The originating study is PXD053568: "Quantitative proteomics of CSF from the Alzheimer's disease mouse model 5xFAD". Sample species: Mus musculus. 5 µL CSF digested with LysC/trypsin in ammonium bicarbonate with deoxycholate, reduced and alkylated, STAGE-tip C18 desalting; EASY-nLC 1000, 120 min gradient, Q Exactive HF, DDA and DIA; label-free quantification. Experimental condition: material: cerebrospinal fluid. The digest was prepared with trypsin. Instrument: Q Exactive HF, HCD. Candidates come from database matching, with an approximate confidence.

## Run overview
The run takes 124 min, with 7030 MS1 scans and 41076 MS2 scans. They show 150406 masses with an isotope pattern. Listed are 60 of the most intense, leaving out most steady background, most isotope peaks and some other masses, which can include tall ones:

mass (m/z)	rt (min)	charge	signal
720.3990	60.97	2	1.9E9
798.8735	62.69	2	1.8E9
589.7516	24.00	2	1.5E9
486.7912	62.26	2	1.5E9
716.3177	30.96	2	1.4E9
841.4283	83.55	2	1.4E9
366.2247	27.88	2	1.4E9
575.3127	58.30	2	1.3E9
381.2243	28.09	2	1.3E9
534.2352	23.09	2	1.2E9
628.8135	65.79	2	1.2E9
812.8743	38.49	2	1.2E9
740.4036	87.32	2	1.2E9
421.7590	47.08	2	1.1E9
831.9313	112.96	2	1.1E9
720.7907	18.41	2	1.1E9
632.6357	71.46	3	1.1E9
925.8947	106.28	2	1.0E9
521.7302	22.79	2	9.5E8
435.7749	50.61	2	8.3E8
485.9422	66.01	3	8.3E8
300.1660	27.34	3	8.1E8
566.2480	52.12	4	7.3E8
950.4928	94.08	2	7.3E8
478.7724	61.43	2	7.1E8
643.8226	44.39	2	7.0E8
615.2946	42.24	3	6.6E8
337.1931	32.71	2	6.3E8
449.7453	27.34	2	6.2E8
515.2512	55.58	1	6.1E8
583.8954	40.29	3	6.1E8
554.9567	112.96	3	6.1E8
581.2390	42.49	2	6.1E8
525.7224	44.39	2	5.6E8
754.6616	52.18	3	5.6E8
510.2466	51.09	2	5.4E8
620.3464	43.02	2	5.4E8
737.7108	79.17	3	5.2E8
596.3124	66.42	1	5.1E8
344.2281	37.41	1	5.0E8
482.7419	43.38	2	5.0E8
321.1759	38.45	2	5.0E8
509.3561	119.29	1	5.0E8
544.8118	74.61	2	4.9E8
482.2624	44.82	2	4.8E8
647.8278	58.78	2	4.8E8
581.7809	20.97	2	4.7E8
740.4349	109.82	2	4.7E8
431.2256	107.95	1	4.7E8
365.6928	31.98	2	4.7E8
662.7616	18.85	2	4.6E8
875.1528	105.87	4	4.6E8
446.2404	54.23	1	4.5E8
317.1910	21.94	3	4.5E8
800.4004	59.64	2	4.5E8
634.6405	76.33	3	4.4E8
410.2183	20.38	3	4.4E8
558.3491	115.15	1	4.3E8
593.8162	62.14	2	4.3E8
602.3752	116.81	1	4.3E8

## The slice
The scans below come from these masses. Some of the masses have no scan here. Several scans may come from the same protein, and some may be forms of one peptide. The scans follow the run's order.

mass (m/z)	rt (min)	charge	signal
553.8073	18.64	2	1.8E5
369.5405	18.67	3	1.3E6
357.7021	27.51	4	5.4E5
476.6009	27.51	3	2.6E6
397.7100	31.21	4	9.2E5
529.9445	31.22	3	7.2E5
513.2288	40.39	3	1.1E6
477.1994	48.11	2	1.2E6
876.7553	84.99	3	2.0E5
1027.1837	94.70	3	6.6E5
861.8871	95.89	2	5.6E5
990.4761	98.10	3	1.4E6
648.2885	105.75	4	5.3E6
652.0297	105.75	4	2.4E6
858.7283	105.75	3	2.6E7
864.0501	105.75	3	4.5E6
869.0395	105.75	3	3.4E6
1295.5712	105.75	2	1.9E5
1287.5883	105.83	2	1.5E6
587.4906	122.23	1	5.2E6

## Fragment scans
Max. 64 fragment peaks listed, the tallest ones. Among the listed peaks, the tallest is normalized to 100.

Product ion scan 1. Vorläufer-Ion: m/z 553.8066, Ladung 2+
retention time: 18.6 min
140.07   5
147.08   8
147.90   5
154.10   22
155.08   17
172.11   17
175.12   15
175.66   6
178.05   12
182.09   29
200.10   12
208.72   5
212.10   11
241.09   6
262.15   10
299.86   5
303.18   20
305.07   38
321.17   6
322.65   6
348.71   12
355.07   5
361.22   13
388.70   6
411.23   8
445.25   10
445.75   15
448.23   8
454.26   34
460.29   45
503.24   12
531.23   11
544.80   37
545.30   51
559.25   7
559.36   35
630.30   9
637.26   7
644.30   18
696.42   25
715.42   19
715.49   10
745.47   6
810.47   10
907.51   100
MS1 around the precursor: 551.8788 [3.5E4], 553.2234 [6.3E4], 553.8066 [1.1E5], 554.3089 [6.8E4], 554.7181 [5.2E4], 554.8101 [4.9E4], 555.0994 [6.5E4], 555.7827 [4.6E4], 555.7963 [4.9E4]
Potential peptides:
#1 QAPNHVVVSR 99%
Peak assignments:
140.07   5 "?"
147.08   8 "?"
147.90   5 "?"
154.10   22 "?"
155.08   17 "?"
172.11   17 "a2"
175.12   15 "y1"
175.66   6 "?"
178.05   12 "?"
182.09   29 "b2-18"
200.10   12 "b2"
208.72   5 "?"
212.10   11 "internal PN"
241.09   6 "?"
262.15   10 "y2"
299.86   5 "?"
303.18   20 "?"
305.07   38 "?"
321.17   6 "?"
322.65   6 "?"
348.71   12 "y6^2+"
355.07   5 "?"
361.22   13 "y3"
388.70   6 "?"
411.23   8 "?"
445.25   10 "y8-18^2+"
445.75   15 "y8-17^2+"
448.23   8 "internal PNHV"
454.26   34 "y8^2+"
460.29   45 "y4"
503.24   12 "?"
531.23   11 "b5-17"
544.80   37 "p-18^2+"
545.30   51 "p-17^2+"
559.25   7 "?"
559.36   35 "y5"
630.30   9 "b6-17"
637.26   7 "?"
644.30   18 "?"
696.42   25 "y6"
715.42   19 "?"
715.49   10 "?"
745.47   6 "?"
810.47   10 "y7"
907.51   100 "y8"

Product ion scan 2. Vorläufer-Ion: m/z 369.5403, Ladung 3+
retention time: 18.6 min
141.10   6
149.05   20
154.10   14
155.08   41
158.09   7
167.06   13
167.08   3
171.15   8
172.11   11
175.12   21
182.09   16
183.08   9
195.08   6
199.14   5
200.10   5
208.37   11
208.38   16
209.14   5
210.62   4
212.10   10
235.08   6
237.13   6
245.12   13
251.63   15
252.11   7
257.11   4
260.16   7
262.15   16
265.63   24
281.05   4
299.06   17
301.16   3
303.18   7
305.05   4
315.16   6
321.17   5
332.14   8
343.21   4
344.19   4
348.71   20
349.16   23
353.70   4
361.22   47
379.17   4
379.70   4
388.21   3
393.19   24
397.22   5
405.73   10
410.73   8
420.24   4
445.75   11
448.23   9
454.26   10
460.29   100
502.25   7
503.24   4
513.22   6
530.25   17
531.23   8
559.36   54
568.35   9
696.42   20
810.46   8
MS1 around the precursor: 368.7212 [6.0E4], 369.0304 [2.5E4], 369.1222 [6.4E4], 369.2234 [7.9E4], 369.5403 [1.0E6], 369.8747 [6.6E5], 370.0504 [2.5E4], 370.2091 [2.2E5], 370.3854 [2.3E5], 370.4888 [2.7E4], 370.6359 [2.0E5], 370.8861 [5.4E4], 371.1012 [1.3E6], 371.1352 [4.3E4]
Same neutral mass as scan 1, in a different charge state and at about the same time. Shared peaks include scan 1's y2, y3, y4, y5, y6, y6^2+, y7 and y8^2+.
Potential peptides:
#1 QAPNHVVVSR 99%
Peak assignments:
141.10   6 "?"
149.05   20 "?"
154.10   14 "?"
155.08   41 "?"
158.09   7 "y1-17"
167.06   13 "?"
167.08   3 "?"
171.15   8 "internal VV-28"
172.11   11 "a2"
175.12   21 "y1"
182.09   16 "b2-18"
183.08   9 "b2-17"
195.08   6 "?"
199.14   5 "internal VV"
200.10   5 "b2"
208.37   11 "?"
208.38   16 "?"
209.14   5 "internal HV-28"
210.62   4 "?"
212.10   10 "internal PN"
235.08   6 "?"
237.13   6 "internal HV"
245.12   13 "y2-17"
251.63   15 "?"
252.11   7 "internal NH"
257.11   4 "?"
260.16   7 "?"
262.15   16 "y2"
265.63   24 "b5-18^2+"
281.05   4 "?"
299.06   17 "?"
301.16   3 "?"
303.18   7 "y8^3+"
305.05   4 "?"
315.16   6 "b6-18^2+"
321.17   5 "?"
332.14   8 "?"
343.21   4 "y3-18"
344.19   4 "y3-17"
348.71   20 "y6^2+"
349.16   23 "internal PNH"
353.70   4 "?"
361.22   47 "y3"
379.17   4 "?"
379.70   4 "?"
388.21   3 "?"
393.19   24 "b4-18"
397.22   5 "y7-17^2+"
405.73   10 "y7^2+"
410.73   8 "?"
420.24   4 "?"
445.75   11 "y8-17^2+"
448.23   9 "internal PNHV"
454.26   10 "y8^2+"
460.29   100 "y4"
502.25   7 "?"
503.24   4 "?"
513.22   6 "?"
530.25   17 "b5-18"
531.23   8 "b5-17"
559.36   54 "y5"
568.35   9 "?"
696.42   20 "y6"
810.46   8 "y7"

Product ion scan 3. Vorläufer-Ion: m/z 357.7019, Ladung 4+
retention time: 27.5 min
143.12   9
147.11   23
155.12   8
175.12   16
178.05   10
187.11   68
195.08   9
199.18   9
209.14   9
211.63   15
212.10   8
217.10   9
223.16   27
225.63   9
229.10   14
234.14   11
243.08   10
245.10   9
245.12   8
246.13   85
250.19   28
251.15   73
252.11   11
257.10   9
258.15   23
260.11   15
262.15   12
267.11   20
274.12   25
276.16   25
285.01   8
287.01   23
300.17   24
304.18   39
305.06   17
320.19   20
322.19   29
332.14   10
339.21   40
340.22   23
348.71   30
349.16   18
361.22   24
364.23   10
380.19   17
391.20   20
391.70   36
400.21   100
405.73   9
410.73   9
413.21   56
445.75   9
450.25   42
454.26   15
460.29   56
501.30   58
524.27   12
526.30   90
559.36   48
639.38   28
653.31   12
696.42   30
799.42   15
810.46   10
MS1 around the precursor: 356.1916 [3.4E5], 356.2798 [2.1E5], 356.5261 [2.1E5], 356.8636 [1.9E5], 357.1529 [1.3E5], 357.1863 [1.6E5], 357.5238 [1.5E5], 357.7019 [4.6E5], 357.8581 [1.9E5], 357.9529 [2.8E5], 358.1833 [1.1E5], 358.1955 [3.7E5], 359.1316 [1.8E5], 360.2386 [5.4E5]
Against scan 2, the neutral mass is about 321.18 Da heavier. The peaks in common include that scan's y3, y4, y5, y6, y6^2+, y7, y7^2+ and y8^2+.
Potential peptides:
#1 HLAQAPNHVVVSR 99%
Peak assignments:
143.12   9 "?"
147.11   23 "?"
155.12   8 "?"
175.12   16 "y1"
178.05   10 "?"
187.11   68 "?"
195.08   9 "?"
199.18   9 "?"
209.14   9 "?"
211.63   15 "?"
212.10   8 "?"
217.10   9 "?"
223.16   27 "a2"
225.63   9 "b4^2+"
229.10   14 "?"
234.14   11 "?"
243.08   10 "?"
245.10   9 "?"
245.12   8 "y2-17"
246.13   85 "?"
250.19   28 "?"
251.15   73 "b2"
252.11   11 "?"
257.10   9 "?"
258.15   23 "?"
260.11   15 "?"
262.15   12 "y2"
267.11   20 "?"
274.12   25 "?"
276.16   25 "?"
285.01   8 "?"
287.01   23 "?"
300.17   24 "?"
304.18   39 "b3-18"
305.06   17 "?"
320.19   20 "?"
322.19   29 "b3"
332.14   10 "?"
339.21   40 "?"
340.22   23 "?"
348.71   30 "y6^2+"
349.16   18 "internal PNH"
361.22   24 "y3"
364.23   10 "?"
380.19   17 "?"
391.20   20 "?"
391.70   36 "?"
400.21   100 "?"
405.73   9 "y7^2+"
410.73   9 "?"
413.21   56 "?"
445.75   9 "y8-17^2+"
450.25   42 "b4"
454.26   15 "y8^2+"
460.29   56 "y4"
501.30   58 "?"
524.27   12 "?"
526.30   90 "?"
559.36   48 "y5"
639.38   28 "?"
653.31   12 "?"
696.42   30 "y6"
799.42   15 "?"
810.46   10 "y7"

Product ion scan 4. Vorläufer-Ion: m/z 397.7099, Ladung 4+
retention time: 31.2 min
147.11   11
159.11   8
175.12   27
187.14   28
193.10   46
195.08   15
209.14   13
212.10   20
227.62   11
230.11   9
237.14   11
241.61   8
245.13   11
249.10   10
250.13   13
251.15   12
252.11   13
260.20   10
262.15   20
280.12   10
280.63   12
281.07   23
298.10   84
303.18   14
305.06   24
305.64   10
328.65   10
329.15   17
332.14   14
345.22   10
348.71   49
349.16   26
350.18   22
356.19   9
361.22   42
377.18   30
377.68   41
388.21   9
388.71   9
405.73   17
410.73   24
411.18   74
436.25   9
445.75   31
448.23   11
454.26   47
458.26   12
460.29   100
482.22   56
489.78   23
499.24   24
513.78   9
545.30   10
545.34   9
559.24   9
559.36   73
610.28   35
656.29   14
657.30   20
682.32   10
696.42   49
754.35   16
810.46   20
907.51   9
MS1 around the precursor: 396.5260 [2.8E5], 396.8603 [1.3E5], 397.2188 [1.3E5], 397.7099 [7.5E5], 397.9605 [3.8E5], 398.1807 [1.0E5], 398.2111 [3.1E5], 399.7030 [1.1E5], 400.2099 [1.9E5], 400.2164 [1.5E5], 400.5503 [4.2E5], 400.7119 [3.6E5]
Compared with scan 3, the neutral mass is about 160.03 Da heavier. Shared peaks include that scan's y3, y4, y5, y6, y6^2+, y7, y7^2+ and y8^2+. Moved by the same mass, divided by the ion's charge: scan 3's b2 to 411.18 (b3 here), b3 to 482.22 (b4 here), b4 to 610.28 (b5 here), b4^2+ to 305.64 (b5^2+ here).
Potential peptides:
#1 C[Carbamidomethyl]HLAQAPNHVVVSR 99%
Peak assignments:
147.11   11 "?"
159.11   8 "?"
175.12   27 "y1"
187.14   28 "?"
193.10   46 "?"
195.08   15 "?"
209.14   13 "internal HV-28"
212.10   20 "internal PN"
227.62   11 "?"
230.11   9 "?"
237.14   11 "internal HV"
241.61   8 "b4^2+"
245.13   11 "y2-17"
249.10   10 "?"
250.13   13 "?"
251.15   12 "internal HL"
252.11   13 "internal NH"
260.20   10 "?"
262.15   20 "y2"
280.12   10 "?"
280.63   12 "?"
281.07   23 "?"
298.10   84 "b2"
303.18   14 "y8^3+"
305.06   24 "?"
305.64   10 "b5^2+"
328.65   10 "?"
329.15   17 "?"
332.14   14 "?"
345.22   10 "?"
348.71   49 "y6^2+"
349.16   26 "internal PNH"
350.18   22 "?"
356.19   9 "?"
361.22   42 "y3"
377.18   30 "?"
377.68   41 "?"
388.21   9 "?"
388.71   9 "?"
405.73   17 "y7^2+"
410.73   24 "?"
411.18   74 "b3"
436.25   9 "?"
445.75   31 "y8-17^2+"
448.23   11 "internal PNHV"
454.26   47 "y8^2+"
458.26   12 "?"
460.29   100 "y4"
482.22   56 "b4"
489.78   23 "y9^2+"
499.24   24 "?"
513.78   9 "?"
545.30   10 "y10-17^2+"
545.34   9 "?"
559.24   9 "?"
559.36   73 "y5"
610.28   35 "b5"
656.29   14 "?"
657.30   20 "?"
682.32   10 "?"
696.42   49 "y6"
754.35   16 "?"
810.46   20 "y7"
907.51   9 "y8"

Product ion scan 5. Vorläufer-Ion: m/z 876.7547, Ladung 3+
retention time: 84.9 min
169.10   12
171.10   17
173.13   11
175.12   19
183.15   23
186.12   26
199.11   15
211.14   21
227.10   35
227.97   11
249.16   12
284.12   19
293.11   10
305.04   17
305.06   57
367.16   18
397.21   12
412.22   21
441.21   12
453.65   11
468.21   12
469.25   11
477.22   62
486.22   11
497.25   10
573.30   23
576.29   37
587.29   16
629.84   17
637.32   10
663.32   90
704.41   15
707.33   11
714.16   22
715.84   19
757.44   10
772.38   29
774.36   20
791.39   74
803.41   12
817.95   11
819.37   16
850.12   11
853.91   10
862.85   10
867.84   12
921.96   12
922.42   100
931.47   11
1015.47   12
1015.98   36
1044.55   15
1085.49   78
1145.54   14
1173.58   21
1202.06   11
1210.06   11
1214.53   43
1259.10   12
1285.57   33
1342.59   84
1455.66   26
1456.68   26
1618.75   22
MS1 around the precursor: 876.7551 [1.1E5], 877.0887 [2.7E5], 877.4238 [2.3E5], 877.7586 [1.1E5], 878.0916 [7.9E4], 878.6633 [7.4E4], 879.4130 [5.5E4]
Potential peptides:
#1 LPEGTTPEK[Carbamidomethyl]YLGAEYMQSVGNMR 60%
#2 LPEGTTPE[Carbamidomethyl]KYLGAEYMQSVGNMR 15%
#3 anything else 25%
Peak assignments (top candidate):
169.10   12 "?"
171.10   17 "?"
173.13   11 "?"
175.12   19 "y1"
183.15   23 "a2"
186.12   26 "?"
199.11   15 "internal TP"
211.14   21 "b2"
227.10   35 "internal PE"
227.97   11 "?"
249.16   12 "?"
284.12   19 "internal PEG"
293.11   10 "internal EY"
305.04   17 "?"
305.06   57 "?"
367.16   18 "?"
397.21   12 "b4"
412.22   21 "internal PEK[Carbamidomethyl]"
441.21   12 "?"
453.65   11 "?"
468.21   12 "?"
469.25   11 "?"
477.22   62 "y4"
486.22   11 "internal PEGTT"
497.25   10 "b9-17^2+"
573.30   23 "?"
576.29   37 "y5"
587.29   16 "b10^2+"
629.84   17 "?"
637.32   10 "?"
663.32   90 "y6"
704.41   15 "?"
707.33   11 "?"
714.16   22 "?"
715.84   19 "?"
757.44   10 "?"
772.38   29 "b14^2+"
774.36   20 "y7-17"
791.39   74 "y7"
803.41   12 "?"
817.95   11 "?"
819.37   16 "?"
850.12   11 "?"
853.91   10 "b15^2+"
862.85   10 "?"
867.84   12 "?"
921.96   12 "?"
922.42   100 "y8"
931.47   11 "?"
1015.47   12 "y17^2+"
1015.98   36 "?"
1044.55   15 "?"
1085.49   78 "y9"
1145.54   14 "?"
1173.58   21 "b10"
1202.06   11 "?"
1210.06   11 "?"
1214.53   43 "y10"
1259.10   12 "?"
1285.57   33 "y11"
1342.59   84 "y12"
1455.66   26 "y13"
1456.68   26 "y13 13C"
1618.75   22 "y14"

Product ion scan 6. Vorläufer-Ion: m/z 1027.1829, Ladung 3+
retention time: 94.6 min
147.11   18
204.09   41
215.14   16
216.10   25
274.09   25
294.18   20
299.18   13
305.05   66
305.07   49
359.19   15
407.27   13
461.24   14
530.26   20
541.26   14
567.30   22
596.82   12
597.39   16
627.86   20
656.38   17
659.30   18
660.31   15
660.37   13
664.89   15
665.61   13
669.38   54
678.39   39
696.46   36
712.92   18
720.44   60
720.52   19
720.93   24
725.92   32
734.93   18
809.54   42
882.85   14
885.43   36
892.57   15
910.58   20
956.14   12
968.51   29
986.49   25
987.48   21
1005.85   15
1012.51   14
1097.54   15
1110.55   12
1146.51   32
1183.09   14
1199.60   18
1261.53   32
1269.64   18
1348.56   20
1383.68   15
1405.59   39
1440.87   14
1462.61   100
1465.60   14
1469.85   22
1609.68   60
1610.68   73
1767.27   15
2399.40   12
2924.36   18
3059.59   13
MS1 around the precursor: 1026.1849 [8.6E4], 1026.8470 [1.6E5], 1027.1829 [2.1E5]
Potential peptides:
#1 AARVKAVLTSQETLFGGSDC[Carbamidomethyl]TGNFC[Carbamidomethyl]LFK as its M+2 isotope 99%
Peak assignments:
147.11   18 "y1"
204.09   41 "?"
215.14   16 "internal LT"
216.10   25 "internal SQ"
274.09   25 "?"
294.18   20 "y2"
299.18   13 "b3"
305.05   66 "?"
305.07   49 "?"
359.19   15 "?"
407.27   13 "y3"
461.24   14 "?"
530.26   20 "?"
541.26   14 "?"
567.30   22 "y4"
596.82   12 "?"
597.39   16 "b6"
627.86   20 "b12^2+"
656.38   17 "?"
659.30   18 "?"
660.31   15 "?"
660.37   13 "?"
664.89   15 "?"
665.61   13 "?"
669.38   54 "b13-18^2+"
678.39   39 "b13^2+"
696.46   36 "b7"
712.92   18 "?"
720.44   60 "?"
720.52   19 "?"
720.93   24 "?"
725.92   32 "b14-18^2+"
734.93   18 "b14^2+"
809.54   42 "b8"
882.85   14 "?"
885.43   36 "y7"
892.57   15 "b9-18"
910.58   20 "b9"
956.14   12 "?"
968.51   29 "?"
986.49   25 "y8"
987.48   21 "?"
1005.85   15 "?"
1012.51   14 "?"
1097.54   15 "?"
1110.55   12 "?"
1146.51   32 "y9"
1183.09   14 "?"
1199.60   18 "?"
1261.53   32 "y10"
1269.64   18 "?"
1348.56   20 "y11"
1383.68   15 "?"
1405.59   39 "y12"
1440.87   14 "?"
1462.61   100 "y13"
1465.60   14 "?"
1469.85   22 "?"
1609.68   60 "y14"
1610.68   73 "y14 13C"
1767.27   15 "?"
2399.40   12 "?"
2924.36   18 "?"
3059.59   13 "?"

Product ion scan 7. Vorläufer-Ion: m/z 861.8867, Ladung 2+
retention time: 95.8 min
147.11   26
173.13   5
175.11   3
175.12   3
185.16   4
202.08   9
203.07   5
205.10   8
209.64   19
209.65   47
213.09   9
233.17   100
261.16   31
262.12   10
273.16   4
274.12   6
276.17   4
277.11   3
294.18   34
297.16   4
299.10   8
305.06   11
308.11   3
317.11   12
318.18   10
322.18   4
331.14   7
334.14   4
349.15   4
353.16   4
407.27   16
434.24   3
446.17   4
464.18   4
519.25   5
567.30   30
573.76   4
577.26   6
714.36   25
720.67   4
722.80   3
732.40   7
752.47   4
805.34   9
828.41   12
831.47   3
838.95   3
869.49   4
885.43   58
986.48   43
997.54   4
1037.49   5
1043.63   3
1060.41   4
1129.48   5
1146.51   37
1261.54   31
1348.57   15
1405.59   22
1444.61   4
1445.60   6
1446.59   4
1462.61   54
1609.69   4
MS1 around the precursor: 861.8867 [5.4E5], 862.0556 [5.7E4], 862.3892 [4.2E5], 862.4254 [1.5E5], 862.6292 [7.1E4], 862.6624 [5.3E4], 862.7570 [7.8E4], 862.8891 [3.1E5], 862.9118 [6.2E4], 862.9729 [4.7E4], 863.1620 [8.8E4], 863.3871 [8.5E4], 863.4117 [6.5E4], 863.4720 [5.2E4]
Potential peptides:
#1 LFGGSDC[Carbamidomethyl]TGNFC[Carbamidomethyl]LFK 99%
Peak assignments:
147.11   26 "y1"
173.13   5 "?"
175.11   3 "?"
175.12   3 "?"
185.16   4 "?"
202.08   9 "internal GGS"
203.07   5 "internal SD"
205.10   8 "internal FG"
209.64   19 "?"
209.65   47 "?"
213.09   9 "?"
233.17   100 "a2"
261.16   31 "b2"
262.12   10 "internal NF"
273.16   4 "?"
274.12   6 "internal C[Carbamidomethyl]L"
276.17   4 "y2-18"
277.11   3 "?"
294.18   34 "y2"
297.16   4 "?"
299.10   8 "?"
305.06   11 "?"
308.11   3 "internal FC[Carbamidomethyl]"
317.11   12 "internal GGSD"
318.18   10 "b3"
322.18   4 "?"
331.14   7 "?"
334.14   4 "?"
349.15   4 "internal FGGS"
353.16   4 "?"
407.27   16 "y3"
434.24   3 "?"
446.17   4 "?"
464.18   4 "?"
519.25   5 "?"
567.30   30 "y4"
573.76   4 "y9^2+"
577.26   6 "b6"
714.36   25 "y5"
720.67   4 "?"
722.80   3 "y13-18^2+"
732.40   7 "?"
752.47   4 "?"
805.34   9 "y14^2+"
828.41   12 "y6"
831.47   3 "?"
838.95   3 "?"
869.49   4 "?"
885.43   58 "y7"
986.48   43 "y8"
997.54   4 "?"
1037.49   5 "?"
1043.63   3 "?"
1060.41   4 "?"
1129.48   5 "y9-17"
1146.51   37 "y9"
1261.54   31 "y10"
1348.57   15 "y11"
1405.59   22 "y12"
1444.61   4 "y13-18"
1445.60   6 "y13-18 13C"
1446.59   4 "?"
1462.61   54 "y13"
1609.69   4 "y14"

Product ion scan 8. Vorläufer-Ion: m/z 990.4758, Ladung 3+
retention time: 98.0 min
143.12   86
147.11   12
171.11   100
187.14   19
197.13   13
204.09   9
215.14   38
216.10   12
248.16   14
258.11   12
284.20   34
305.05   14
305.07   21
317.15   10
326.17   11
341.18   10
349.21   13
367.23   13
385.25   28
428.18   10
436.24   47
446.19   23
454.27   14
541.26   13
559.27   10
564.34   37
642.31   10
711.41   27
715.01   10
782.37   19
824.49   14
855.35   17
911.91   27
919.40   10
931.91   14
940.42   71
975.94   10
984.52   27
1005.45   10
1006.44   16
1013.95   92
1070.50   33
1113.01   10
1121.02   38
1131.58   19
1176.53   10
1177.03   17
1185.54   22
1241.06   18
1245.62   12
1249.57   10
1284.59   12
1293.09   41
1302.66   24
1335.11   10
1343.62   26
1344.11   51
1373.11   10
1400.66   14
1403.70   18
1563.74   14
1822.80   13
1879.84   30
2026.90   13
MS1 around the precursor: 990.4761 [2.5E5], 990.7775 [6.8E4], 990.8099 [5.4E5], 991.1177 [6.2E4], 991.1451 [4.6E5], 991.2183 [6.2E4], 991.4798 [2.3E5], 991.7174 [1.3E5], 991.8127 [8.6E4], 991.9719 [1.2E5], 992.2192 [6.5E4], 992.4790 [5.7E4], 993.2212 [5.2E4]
Potential peptides:
#1 AVLTSQETLFGGSDC[Carbamidomethyl]TGNFC[Carbamidomethyl]LFKSTTK 99%
Peak assignments:
143.12   86 "a2"
147.11   12 "y1"
171.11   100 "b2"
187.14   19 "internal LT-28"
197.13   13 "internal LT-18"
204.09   9 "?"
215.14   38 "internal LT"
216.10   12 "internal SQ"
248.16   14 "y2"
258.11   12 "internal QE"
284.20   34 "b3"
305.05   14 "?"
305.07   21 "?"
317.15   10 "internal TSQ"
326.17   11 "?"
341.18   10 "?"
349.21   13 "y3"
367.23   13 "b4-18"
385.25   28 "b4"
428.18   10 "?"
436.24   47 "y4"
446.19   23 "internal TSQE"
454.27   14 "b5-18"
541.26   13 "?"
559.27   10 "?"
564.34   37 "y5"
642.31   10 "?"
711.41   27 "y6"
715.01   10 "?"
782.37   19 "y13^2+"
824.49   14 "y7"
855.35   17 "?"
911.91   27 "y16^2+"
919.40   10 "?"
931.91   14 "y17-17^2+"
940.42   71 "y17^2+"
975.94   10 "?"
984.52   27 "y8"
1005.45   10 "y18-17^2+"
1006.44   16 "?"
1013.95   92 "y18^2+"
1070.50   33 "y19^2+"
1113.01   10 "?"
1121.02   38 "y20^2+"
1131.58   19 "y9"
1176.53   10 "y21-18^2+"
1177.03   17 "y21-17^2+"
1185.54   22 "y21^2+"
1241.06   18 "y22-17^2+"
1245.62   12 "y10"
1249.57   10 "y22^2+"
1284.59   12 "y23-17^2+"
1293.09   41 "y23^2+"
1302.66   24 "y11"
1335.11   10 "y24-17^2+"
1343.62   26 "y24^2+"
1344.11   51 "y24^2+ 13C"
1373.11   10 "?"
1400.66   14 "?"
1403.70   18 "y12"
1563.74   14 "y13"
1822.80   13 "y16"
1879.84   30 "y17"
2026.90   13 "y18"

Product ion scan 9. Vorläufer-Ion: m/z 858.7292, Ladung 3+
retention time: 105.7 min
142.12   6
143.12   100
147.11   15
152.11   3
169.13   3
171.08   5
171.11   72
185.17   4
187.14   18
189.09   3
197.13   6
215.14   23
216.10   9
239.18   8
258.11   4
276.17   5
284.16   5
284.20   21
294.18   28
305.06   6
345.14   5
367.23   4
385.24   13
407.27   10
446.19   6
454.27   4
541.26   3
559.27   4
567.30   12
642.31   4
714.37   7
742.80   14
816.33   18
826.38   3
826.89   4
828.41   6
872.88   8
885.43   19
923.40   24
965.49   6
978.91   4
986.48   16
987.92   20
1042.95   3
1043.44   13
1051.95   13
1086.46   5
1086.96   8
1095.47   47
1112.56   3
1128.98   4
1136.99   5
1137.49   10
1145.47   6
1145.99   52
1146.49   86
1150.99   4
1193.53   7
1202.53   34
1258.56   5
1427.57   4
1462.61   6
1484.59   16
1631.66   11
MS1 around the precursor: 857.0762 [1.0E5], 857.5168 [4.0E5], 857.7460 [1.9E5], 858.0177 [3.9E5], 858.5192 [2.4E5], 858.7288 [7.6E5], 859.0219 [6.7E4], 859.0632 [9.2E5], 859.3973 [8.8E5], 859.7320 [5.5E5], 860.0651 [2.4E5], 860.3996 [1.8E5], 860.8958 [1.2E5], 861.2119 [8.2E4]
Against scan 8, this peptide measures about 395.24 Da lighter. Shared peaks include scan 8's b2, b3, b4 and y1. Moved by the same mass, divided by the ion's charge: scan 8's y16 to 1427.57 (y12 here), y17 to 1484.59 (y13 here), y17^2+ to 742.80 (y13^2+ here), y18 to 1631.66 (y14 here), y18^2+ to 816.33 (y14^2+ here).
Potential peptides:
#1 AVLTSQETLFGGSDC[Carbamidomethyl]TGNFC[Carbamidomethyl]LFK plus a sodium ion in place of a proton (+21.982 Da), site not determined 90%
Peak assignments:
142.12   6 "?"
143.12   100 "a2"
147.11   15 "y1"
152.11   3 "?"
169.13   3 "?"
171.08   5 "internal TS-18"
171.11   72 "b2"
185.17   4 "?"
187.14   18 "internal LT-28"
189.09   3 "internal TS"
197.13   6 "internal LT-18"
215.14   23 "internal LT"
216.10   9 "internal SQ"
239.18   8 "?"
258.11   4 "internal QE"
276.17   5 "y2-18"
284.16   5 "?"
284.20   21 "b3"
294.18   28 "y2"
305.06   6 "?"
345.14   5 "internal SQE"
367.23   4 "b4-18"
385.24   13 "b4"
407.27   10 "y3"
446.19   6 "internal TSQE"
454.27   4 "b5-18"
541.26   3 "?"
559.27   4 "?"
567.30   12 "y4"
642.31   4 "?"
714.37   7 "y5"
742.80   14 "y13^2+"
816.33   18 "y14^2+"
826.38   3 "?"
826.89   4 "?"
828.41   6 "y6"
872.88   8 "y15^2+"
885.43   19 "y7"
923.40   24 "y16^2+"
965.49   6 "?"
978.91   4 "y17-18^2+"
986.48   16 "y8"
987.92   20 "y17^2+"
1042.95   3 "y18-18^2+"
1043.44   13 "y18-17^2+"
1051.95   13 "y18^2+"
1086.46   5 "y19-18^2+"
1086.96   8 "y19-17^2+"
1095.47   47 "y19^2+"
1112.56   3 "?"
1128.98   4 "?"
1136.99   5 "y20-18^2+"
1137.49   10 "y20-17^2+"
1145.47   6 "?"
1145.99   52 "y20^2+"
1146.49   86 "y20^2+ 13C"
1150.99   4 "?"
1193.53   7 "y21-18^2+"
1202.53   34 "y21^2+"
1258.56   5 "?"
1427.57   4 "y12"
1462.61   6 "?"
1484.59   16 "y13"
1631.66   11 "y14"

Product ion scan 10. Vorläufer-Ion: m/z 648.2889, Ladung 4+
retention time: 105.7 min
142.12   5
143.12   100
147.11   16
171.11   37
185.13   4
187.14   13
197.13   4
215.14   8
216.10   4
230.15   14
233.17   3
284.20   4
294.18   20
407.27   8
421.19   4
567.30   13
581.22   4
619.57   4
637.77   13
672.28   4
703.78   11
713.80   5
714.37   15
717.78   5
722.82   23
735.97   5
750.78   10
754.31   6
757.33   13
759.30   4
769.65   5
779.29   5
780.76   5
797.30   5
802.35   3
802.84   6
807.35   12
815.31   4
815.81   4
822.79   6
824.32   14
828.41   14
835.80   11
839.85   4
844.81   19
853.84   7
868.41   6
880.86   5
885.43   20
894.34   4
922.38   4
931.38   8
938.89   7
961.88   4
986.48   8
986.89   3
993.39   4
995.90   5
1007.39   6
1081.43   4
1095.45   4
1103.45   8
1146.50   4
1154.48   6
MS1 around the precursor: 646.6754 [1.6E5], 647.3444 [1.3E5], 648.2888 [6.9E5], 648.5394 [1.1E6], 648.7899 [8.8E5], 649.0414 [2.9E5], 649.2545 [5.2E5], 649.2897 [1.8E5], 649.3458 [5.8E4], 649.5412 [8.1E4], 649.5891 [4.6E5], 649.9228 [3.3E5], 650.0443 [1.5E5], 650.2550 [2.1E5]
Compared with scan 9, the neutral mass is about 15.96 Da heavier. Shared peaks include that scan's y1, y2, y3, y4, y5, y6, y7 and y8. Shifted by that mass, divided by the ion's charge: that scan's y13^2+ to 750.78, y14^2+ to 824.32, y15^2+ to 880.86, y16^2+ to 931.38, y17^2+ to 995.90.
Potential peptides:
#1 AVLTSQETLFGGSDC[Carbamidomethyl]TGNFC[Carbamidomethyl]LFK with a calcium ion in place of two protons (+37.947 Da); the site is not settled 90%
Peak assignments:
142.12   5 "?"
143.12   100 "a2"
147.11   16 "y1"
171.11   37 "b2"
185.13   4 "?"
187.14   13 "internal LT-28"
197.13   4 "internal LT-18"
215.14   8 "internal LT"
216.10   4 "internal SQ"
230.15   14 "?"
233.17   3 "?"
284.20   4 "b3"
294.18   20 "y2"
407.27   8 "y3"
421.19   4 "internal FC[Carbamidomethyl]L"
567.30   13 "y4"
581.22   4 "?"
619.57   4 "?"
637.77   13 "?"
672.28   4 "?"
703.78   11 "?"
713.80   5 "?"
714.37   15 "y5"
717.78   5 "?"
722.82   23 "?"
735.97   5 "?"
750.78   10 "y13^2+"
754.31   6 "?"
757.33   13 "?"
759.30   4 "?"
769.65   5 "?"
779.29   5 "?"
780.76   5 "?"
797.30   5 "?"
802.35   3 "?"
802.84   6 "?"
807.35   12 "?"
815.31   4 "y14-18^2+"
815.81   4 "y14-17^2+"
822.79   6 "?"
824.32   14 "y14^2+"
828.41   14 "y6"
835.80   11 "?"
839.85   4 "?"
844.81   19 "?"
853.84   7 "?"
868.41   6 "y7-17"
880.86   5 "y15^2+"
885.43   20 "y7"
894.34   4 "?"
922.38   4 "y16-18^2+"
931.38   8 "y16^2+"
938.89   7 "?"
961.88   4 "?"
986.48   8 "y8"
986.89   3 "y17-18^2+"
993.39   4 "?"
995.90   5 "y17^2+"
1007.39   6 "?"
1081.43   4 "?"
1095.45   4 "?"
1103.45   8 "y19^2+"
1146.50   4 "y9"
1154.48   6 "?"

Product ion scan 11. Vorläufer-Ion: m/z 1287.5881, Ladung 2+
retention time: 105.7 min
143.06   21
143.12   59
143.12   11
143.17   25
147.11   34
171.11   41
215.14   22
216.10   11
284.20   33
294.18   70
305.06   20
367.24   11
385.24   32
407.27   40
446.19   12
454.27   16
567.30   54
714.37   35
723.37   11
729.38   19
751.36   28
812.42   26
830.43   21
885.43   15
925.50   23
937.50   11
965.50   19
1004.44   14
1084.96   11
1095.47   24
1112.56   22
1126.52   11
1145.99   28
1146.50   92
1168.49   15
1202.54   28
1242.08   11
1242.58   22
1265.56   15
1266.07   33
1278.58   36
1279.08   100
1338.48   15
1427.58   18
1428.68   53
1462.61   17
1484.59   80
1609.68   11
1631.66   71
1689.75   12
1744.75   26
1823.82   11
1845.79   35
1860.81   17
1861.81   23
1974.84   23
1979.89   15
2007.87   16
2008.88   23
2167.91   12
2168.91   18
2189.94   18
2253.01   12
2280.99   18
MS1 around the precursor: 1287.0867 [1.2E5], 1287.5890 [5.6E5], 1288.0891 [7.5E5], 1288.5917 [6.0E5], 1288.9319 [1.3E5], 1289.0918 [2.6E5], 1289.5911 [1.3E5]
Potential peptides: not identified

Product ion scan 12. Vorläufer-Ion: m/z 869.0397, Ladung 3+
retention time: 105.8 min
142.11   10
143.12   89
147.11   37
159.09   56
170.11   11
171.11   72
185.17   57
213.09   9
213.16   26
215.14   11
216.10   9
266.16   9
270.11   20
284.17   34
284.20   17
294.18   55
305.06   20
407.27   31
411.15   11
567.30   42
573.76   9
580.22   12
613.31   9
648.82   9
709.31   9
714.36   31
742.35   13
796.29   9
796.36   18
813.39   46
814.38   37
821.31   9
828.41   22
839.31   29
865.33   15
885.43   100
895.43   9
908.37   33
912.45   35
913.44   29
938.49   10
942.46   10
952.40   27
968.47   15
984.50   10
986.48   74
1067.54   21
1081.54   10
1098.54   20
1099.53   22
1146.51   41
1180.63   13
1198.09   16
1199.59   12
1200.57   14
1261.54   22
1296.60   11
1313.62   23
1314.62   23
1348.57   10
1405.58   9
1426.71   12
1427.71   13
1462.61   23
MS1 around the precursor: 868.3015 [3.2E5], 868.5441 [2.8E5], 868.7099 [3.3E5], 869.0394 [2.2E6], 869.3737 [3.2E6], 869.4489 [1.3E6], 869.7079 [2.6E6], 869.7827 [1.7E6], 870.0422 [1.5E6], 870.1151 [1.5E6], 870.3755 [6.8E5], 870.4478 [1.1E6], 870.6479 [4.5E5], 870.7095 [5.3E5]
Compared with scan 10, the neutral mass is about 14.97 Da heavier. The peaks in common include scan 10's y2, y3, y4, y5, y6, y7, y8 and y9.
Potential peptides:
#1 AVLTSQETLFGGSDC[Carbamidomethyl]TGNFC[Carbamidomethyl]LFK plus an iron(III) ion in place of three protons (+52.911 Da), site not determined 90%
Peak assignments:
142.11   10 "?"
143.12   89 "a2"
147.11   37 "y1"
159.09   56 "?"
170.11   11 "?"
171.11   72 "b2"
185.17   57 "internal VL-28"
213.09   9 "?"
213.16   26 "internal VL"
215.14   11 "internal LT"
216.10   9 "internal SQ"
266.16   9 "?"
270.11   20 "?"
284.17   34 "?"
284.20   17 "b3"
294.18   55 "y2"
305.06   20 "?"
407.27   31 "y3"
411.15   11 "?"
567.30   42 "y4"
573.76   9 "y9^2+"
580.22   12 "?"
613.31   9 "?"
648.82   9 "?"
709.31   9 "?"
714.36   31 "y5"
742.35   13 "?"
796.29   9 "?"
796.36   18 "?"
813.39   46 "?"
814.38   37 "?"
821.31   9 "?"
828.41   22 "y6"
839.31   29 "?"
865.33   15 "b8-18"
885.43   100 "y7"
895.43   9 "?"
908.37   33 "?"
912.45   35 "?"
913.44   29 "?"
938.49   10 "?"
942.46   10 "?"
952.40   27 "?"
968.47   15 "y8-18"
984.50   10 "?"
986.48   74 "y8"
1067.54   21 "?"
1081.54   10 "?"
1098.54   20 "?"
1099.53   22 "?"
1146.51   41 "y9"
1180.63   13 "?"
1198.09   16 "?"
1199.59   12 "?"
1200.57   14 "?"
1261.54   22 "y10"
1296.60   11 "?"
1313.62   23 "?"
1314.62   23 "?"
1348.57   10 "y11"
1405.58   9 "y12"
1426.71   12 "?"
1427.71   13 "?"
1462.61   23 "y13"

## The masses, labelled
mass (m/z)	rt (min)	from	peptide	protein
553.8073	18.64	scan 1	QAPNHVVVSR	Tf
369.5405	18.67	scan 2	QAPNHVVVSR	Tf
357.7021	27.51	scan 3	HLAQAPNHVVVSR	Tf
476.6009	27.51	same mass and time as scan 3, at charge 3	HLAQAPNHVVVSR	Tf
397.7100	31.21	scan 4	C[Carbamidomethyl]HLAQAPNHVVVSR	Tf
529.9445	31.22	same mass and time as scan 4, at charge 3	C[Carbamidomethyl]HLAQAPNHVVVSR	Tf
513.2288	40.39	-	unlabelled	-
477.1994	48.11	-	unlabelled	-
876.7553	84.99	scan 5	LPEGTTPEK[Carbamidomethyl]YLGAEYMQSVGNMR (uncertain)	Tf, if the peptide is right
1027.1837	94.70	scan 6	AARVKAVLTSQETLFGGSDC[Carbamidomethyl]TGNFC[Carbamidomethyl]LFK as its M+2 isotope	Tf
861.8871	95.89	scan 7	LFGGSDC[Carbamidomethyl]TGNFC[Carbamidomethyl]LFK	Tf
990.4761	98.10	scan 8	AVLTSQETLFGGSDC[Carbamidomethyl]TGNFC[Carbamidomethyl]LFKSTTK	Tf
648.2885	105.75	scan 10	AVLTSQETLFGGSDC[Carbamidomethyl]TGNFC[Carbamidomethyl]LFK, carrying a calcium ion in place of two protons (+37.947 Da) at an undetermined site	Tf
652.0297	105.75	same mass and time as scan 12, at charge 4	AVLTSQETLFGGSDC[Carbamidomethyl]TGNFC[Carbamidomethyl]LFK + an iron(III) ion in place of three protons (+52.911 Da) (site open)	Tf
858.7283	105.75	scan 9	AVLTSQETLFGGSDC[Carbamidomethyl]TGNFC[Carbamidomethyl]LFK plus a sodium ion in place of a proton (+21.982 Da), site not determined	Tf
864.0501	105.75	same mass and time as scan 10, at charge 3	AVLTSQETLFGGSDC[Carbamidomethyl]TGNFC[Carbamidomethyl]LFK, carrying a calcium ion in place of two protons (+37.947 Da) at an undetermined site	Tf
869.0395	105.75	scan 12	AVLTSQETLFGGSDC[Carbamidomethyl]TGNFC[Carbamidomethyl]LFK and an iron(III) ion in place of three protons (+52.911 Da), position not fixed by the fragments	Tf
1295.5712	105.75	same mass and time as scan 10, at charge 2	AVLTSQETLFGGSDC[Carbamidomethyl]TGNFC[Carbamidomethyl]LFK plus a calcium ion in place of two protons (+37.947 Da), site not determined	Tf
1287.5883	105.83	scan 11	unlabelled	-
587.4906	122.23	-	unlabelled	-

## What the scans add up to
- Scans 1, 2, 3, 4, 6, 7, 8, 9, 10 and 12: 7 peptides of Serotransferrin (Tf, Q921I1). These scans cover residues 597-610 and 614-645 of its 697 residues. Scan 5 may belong here too.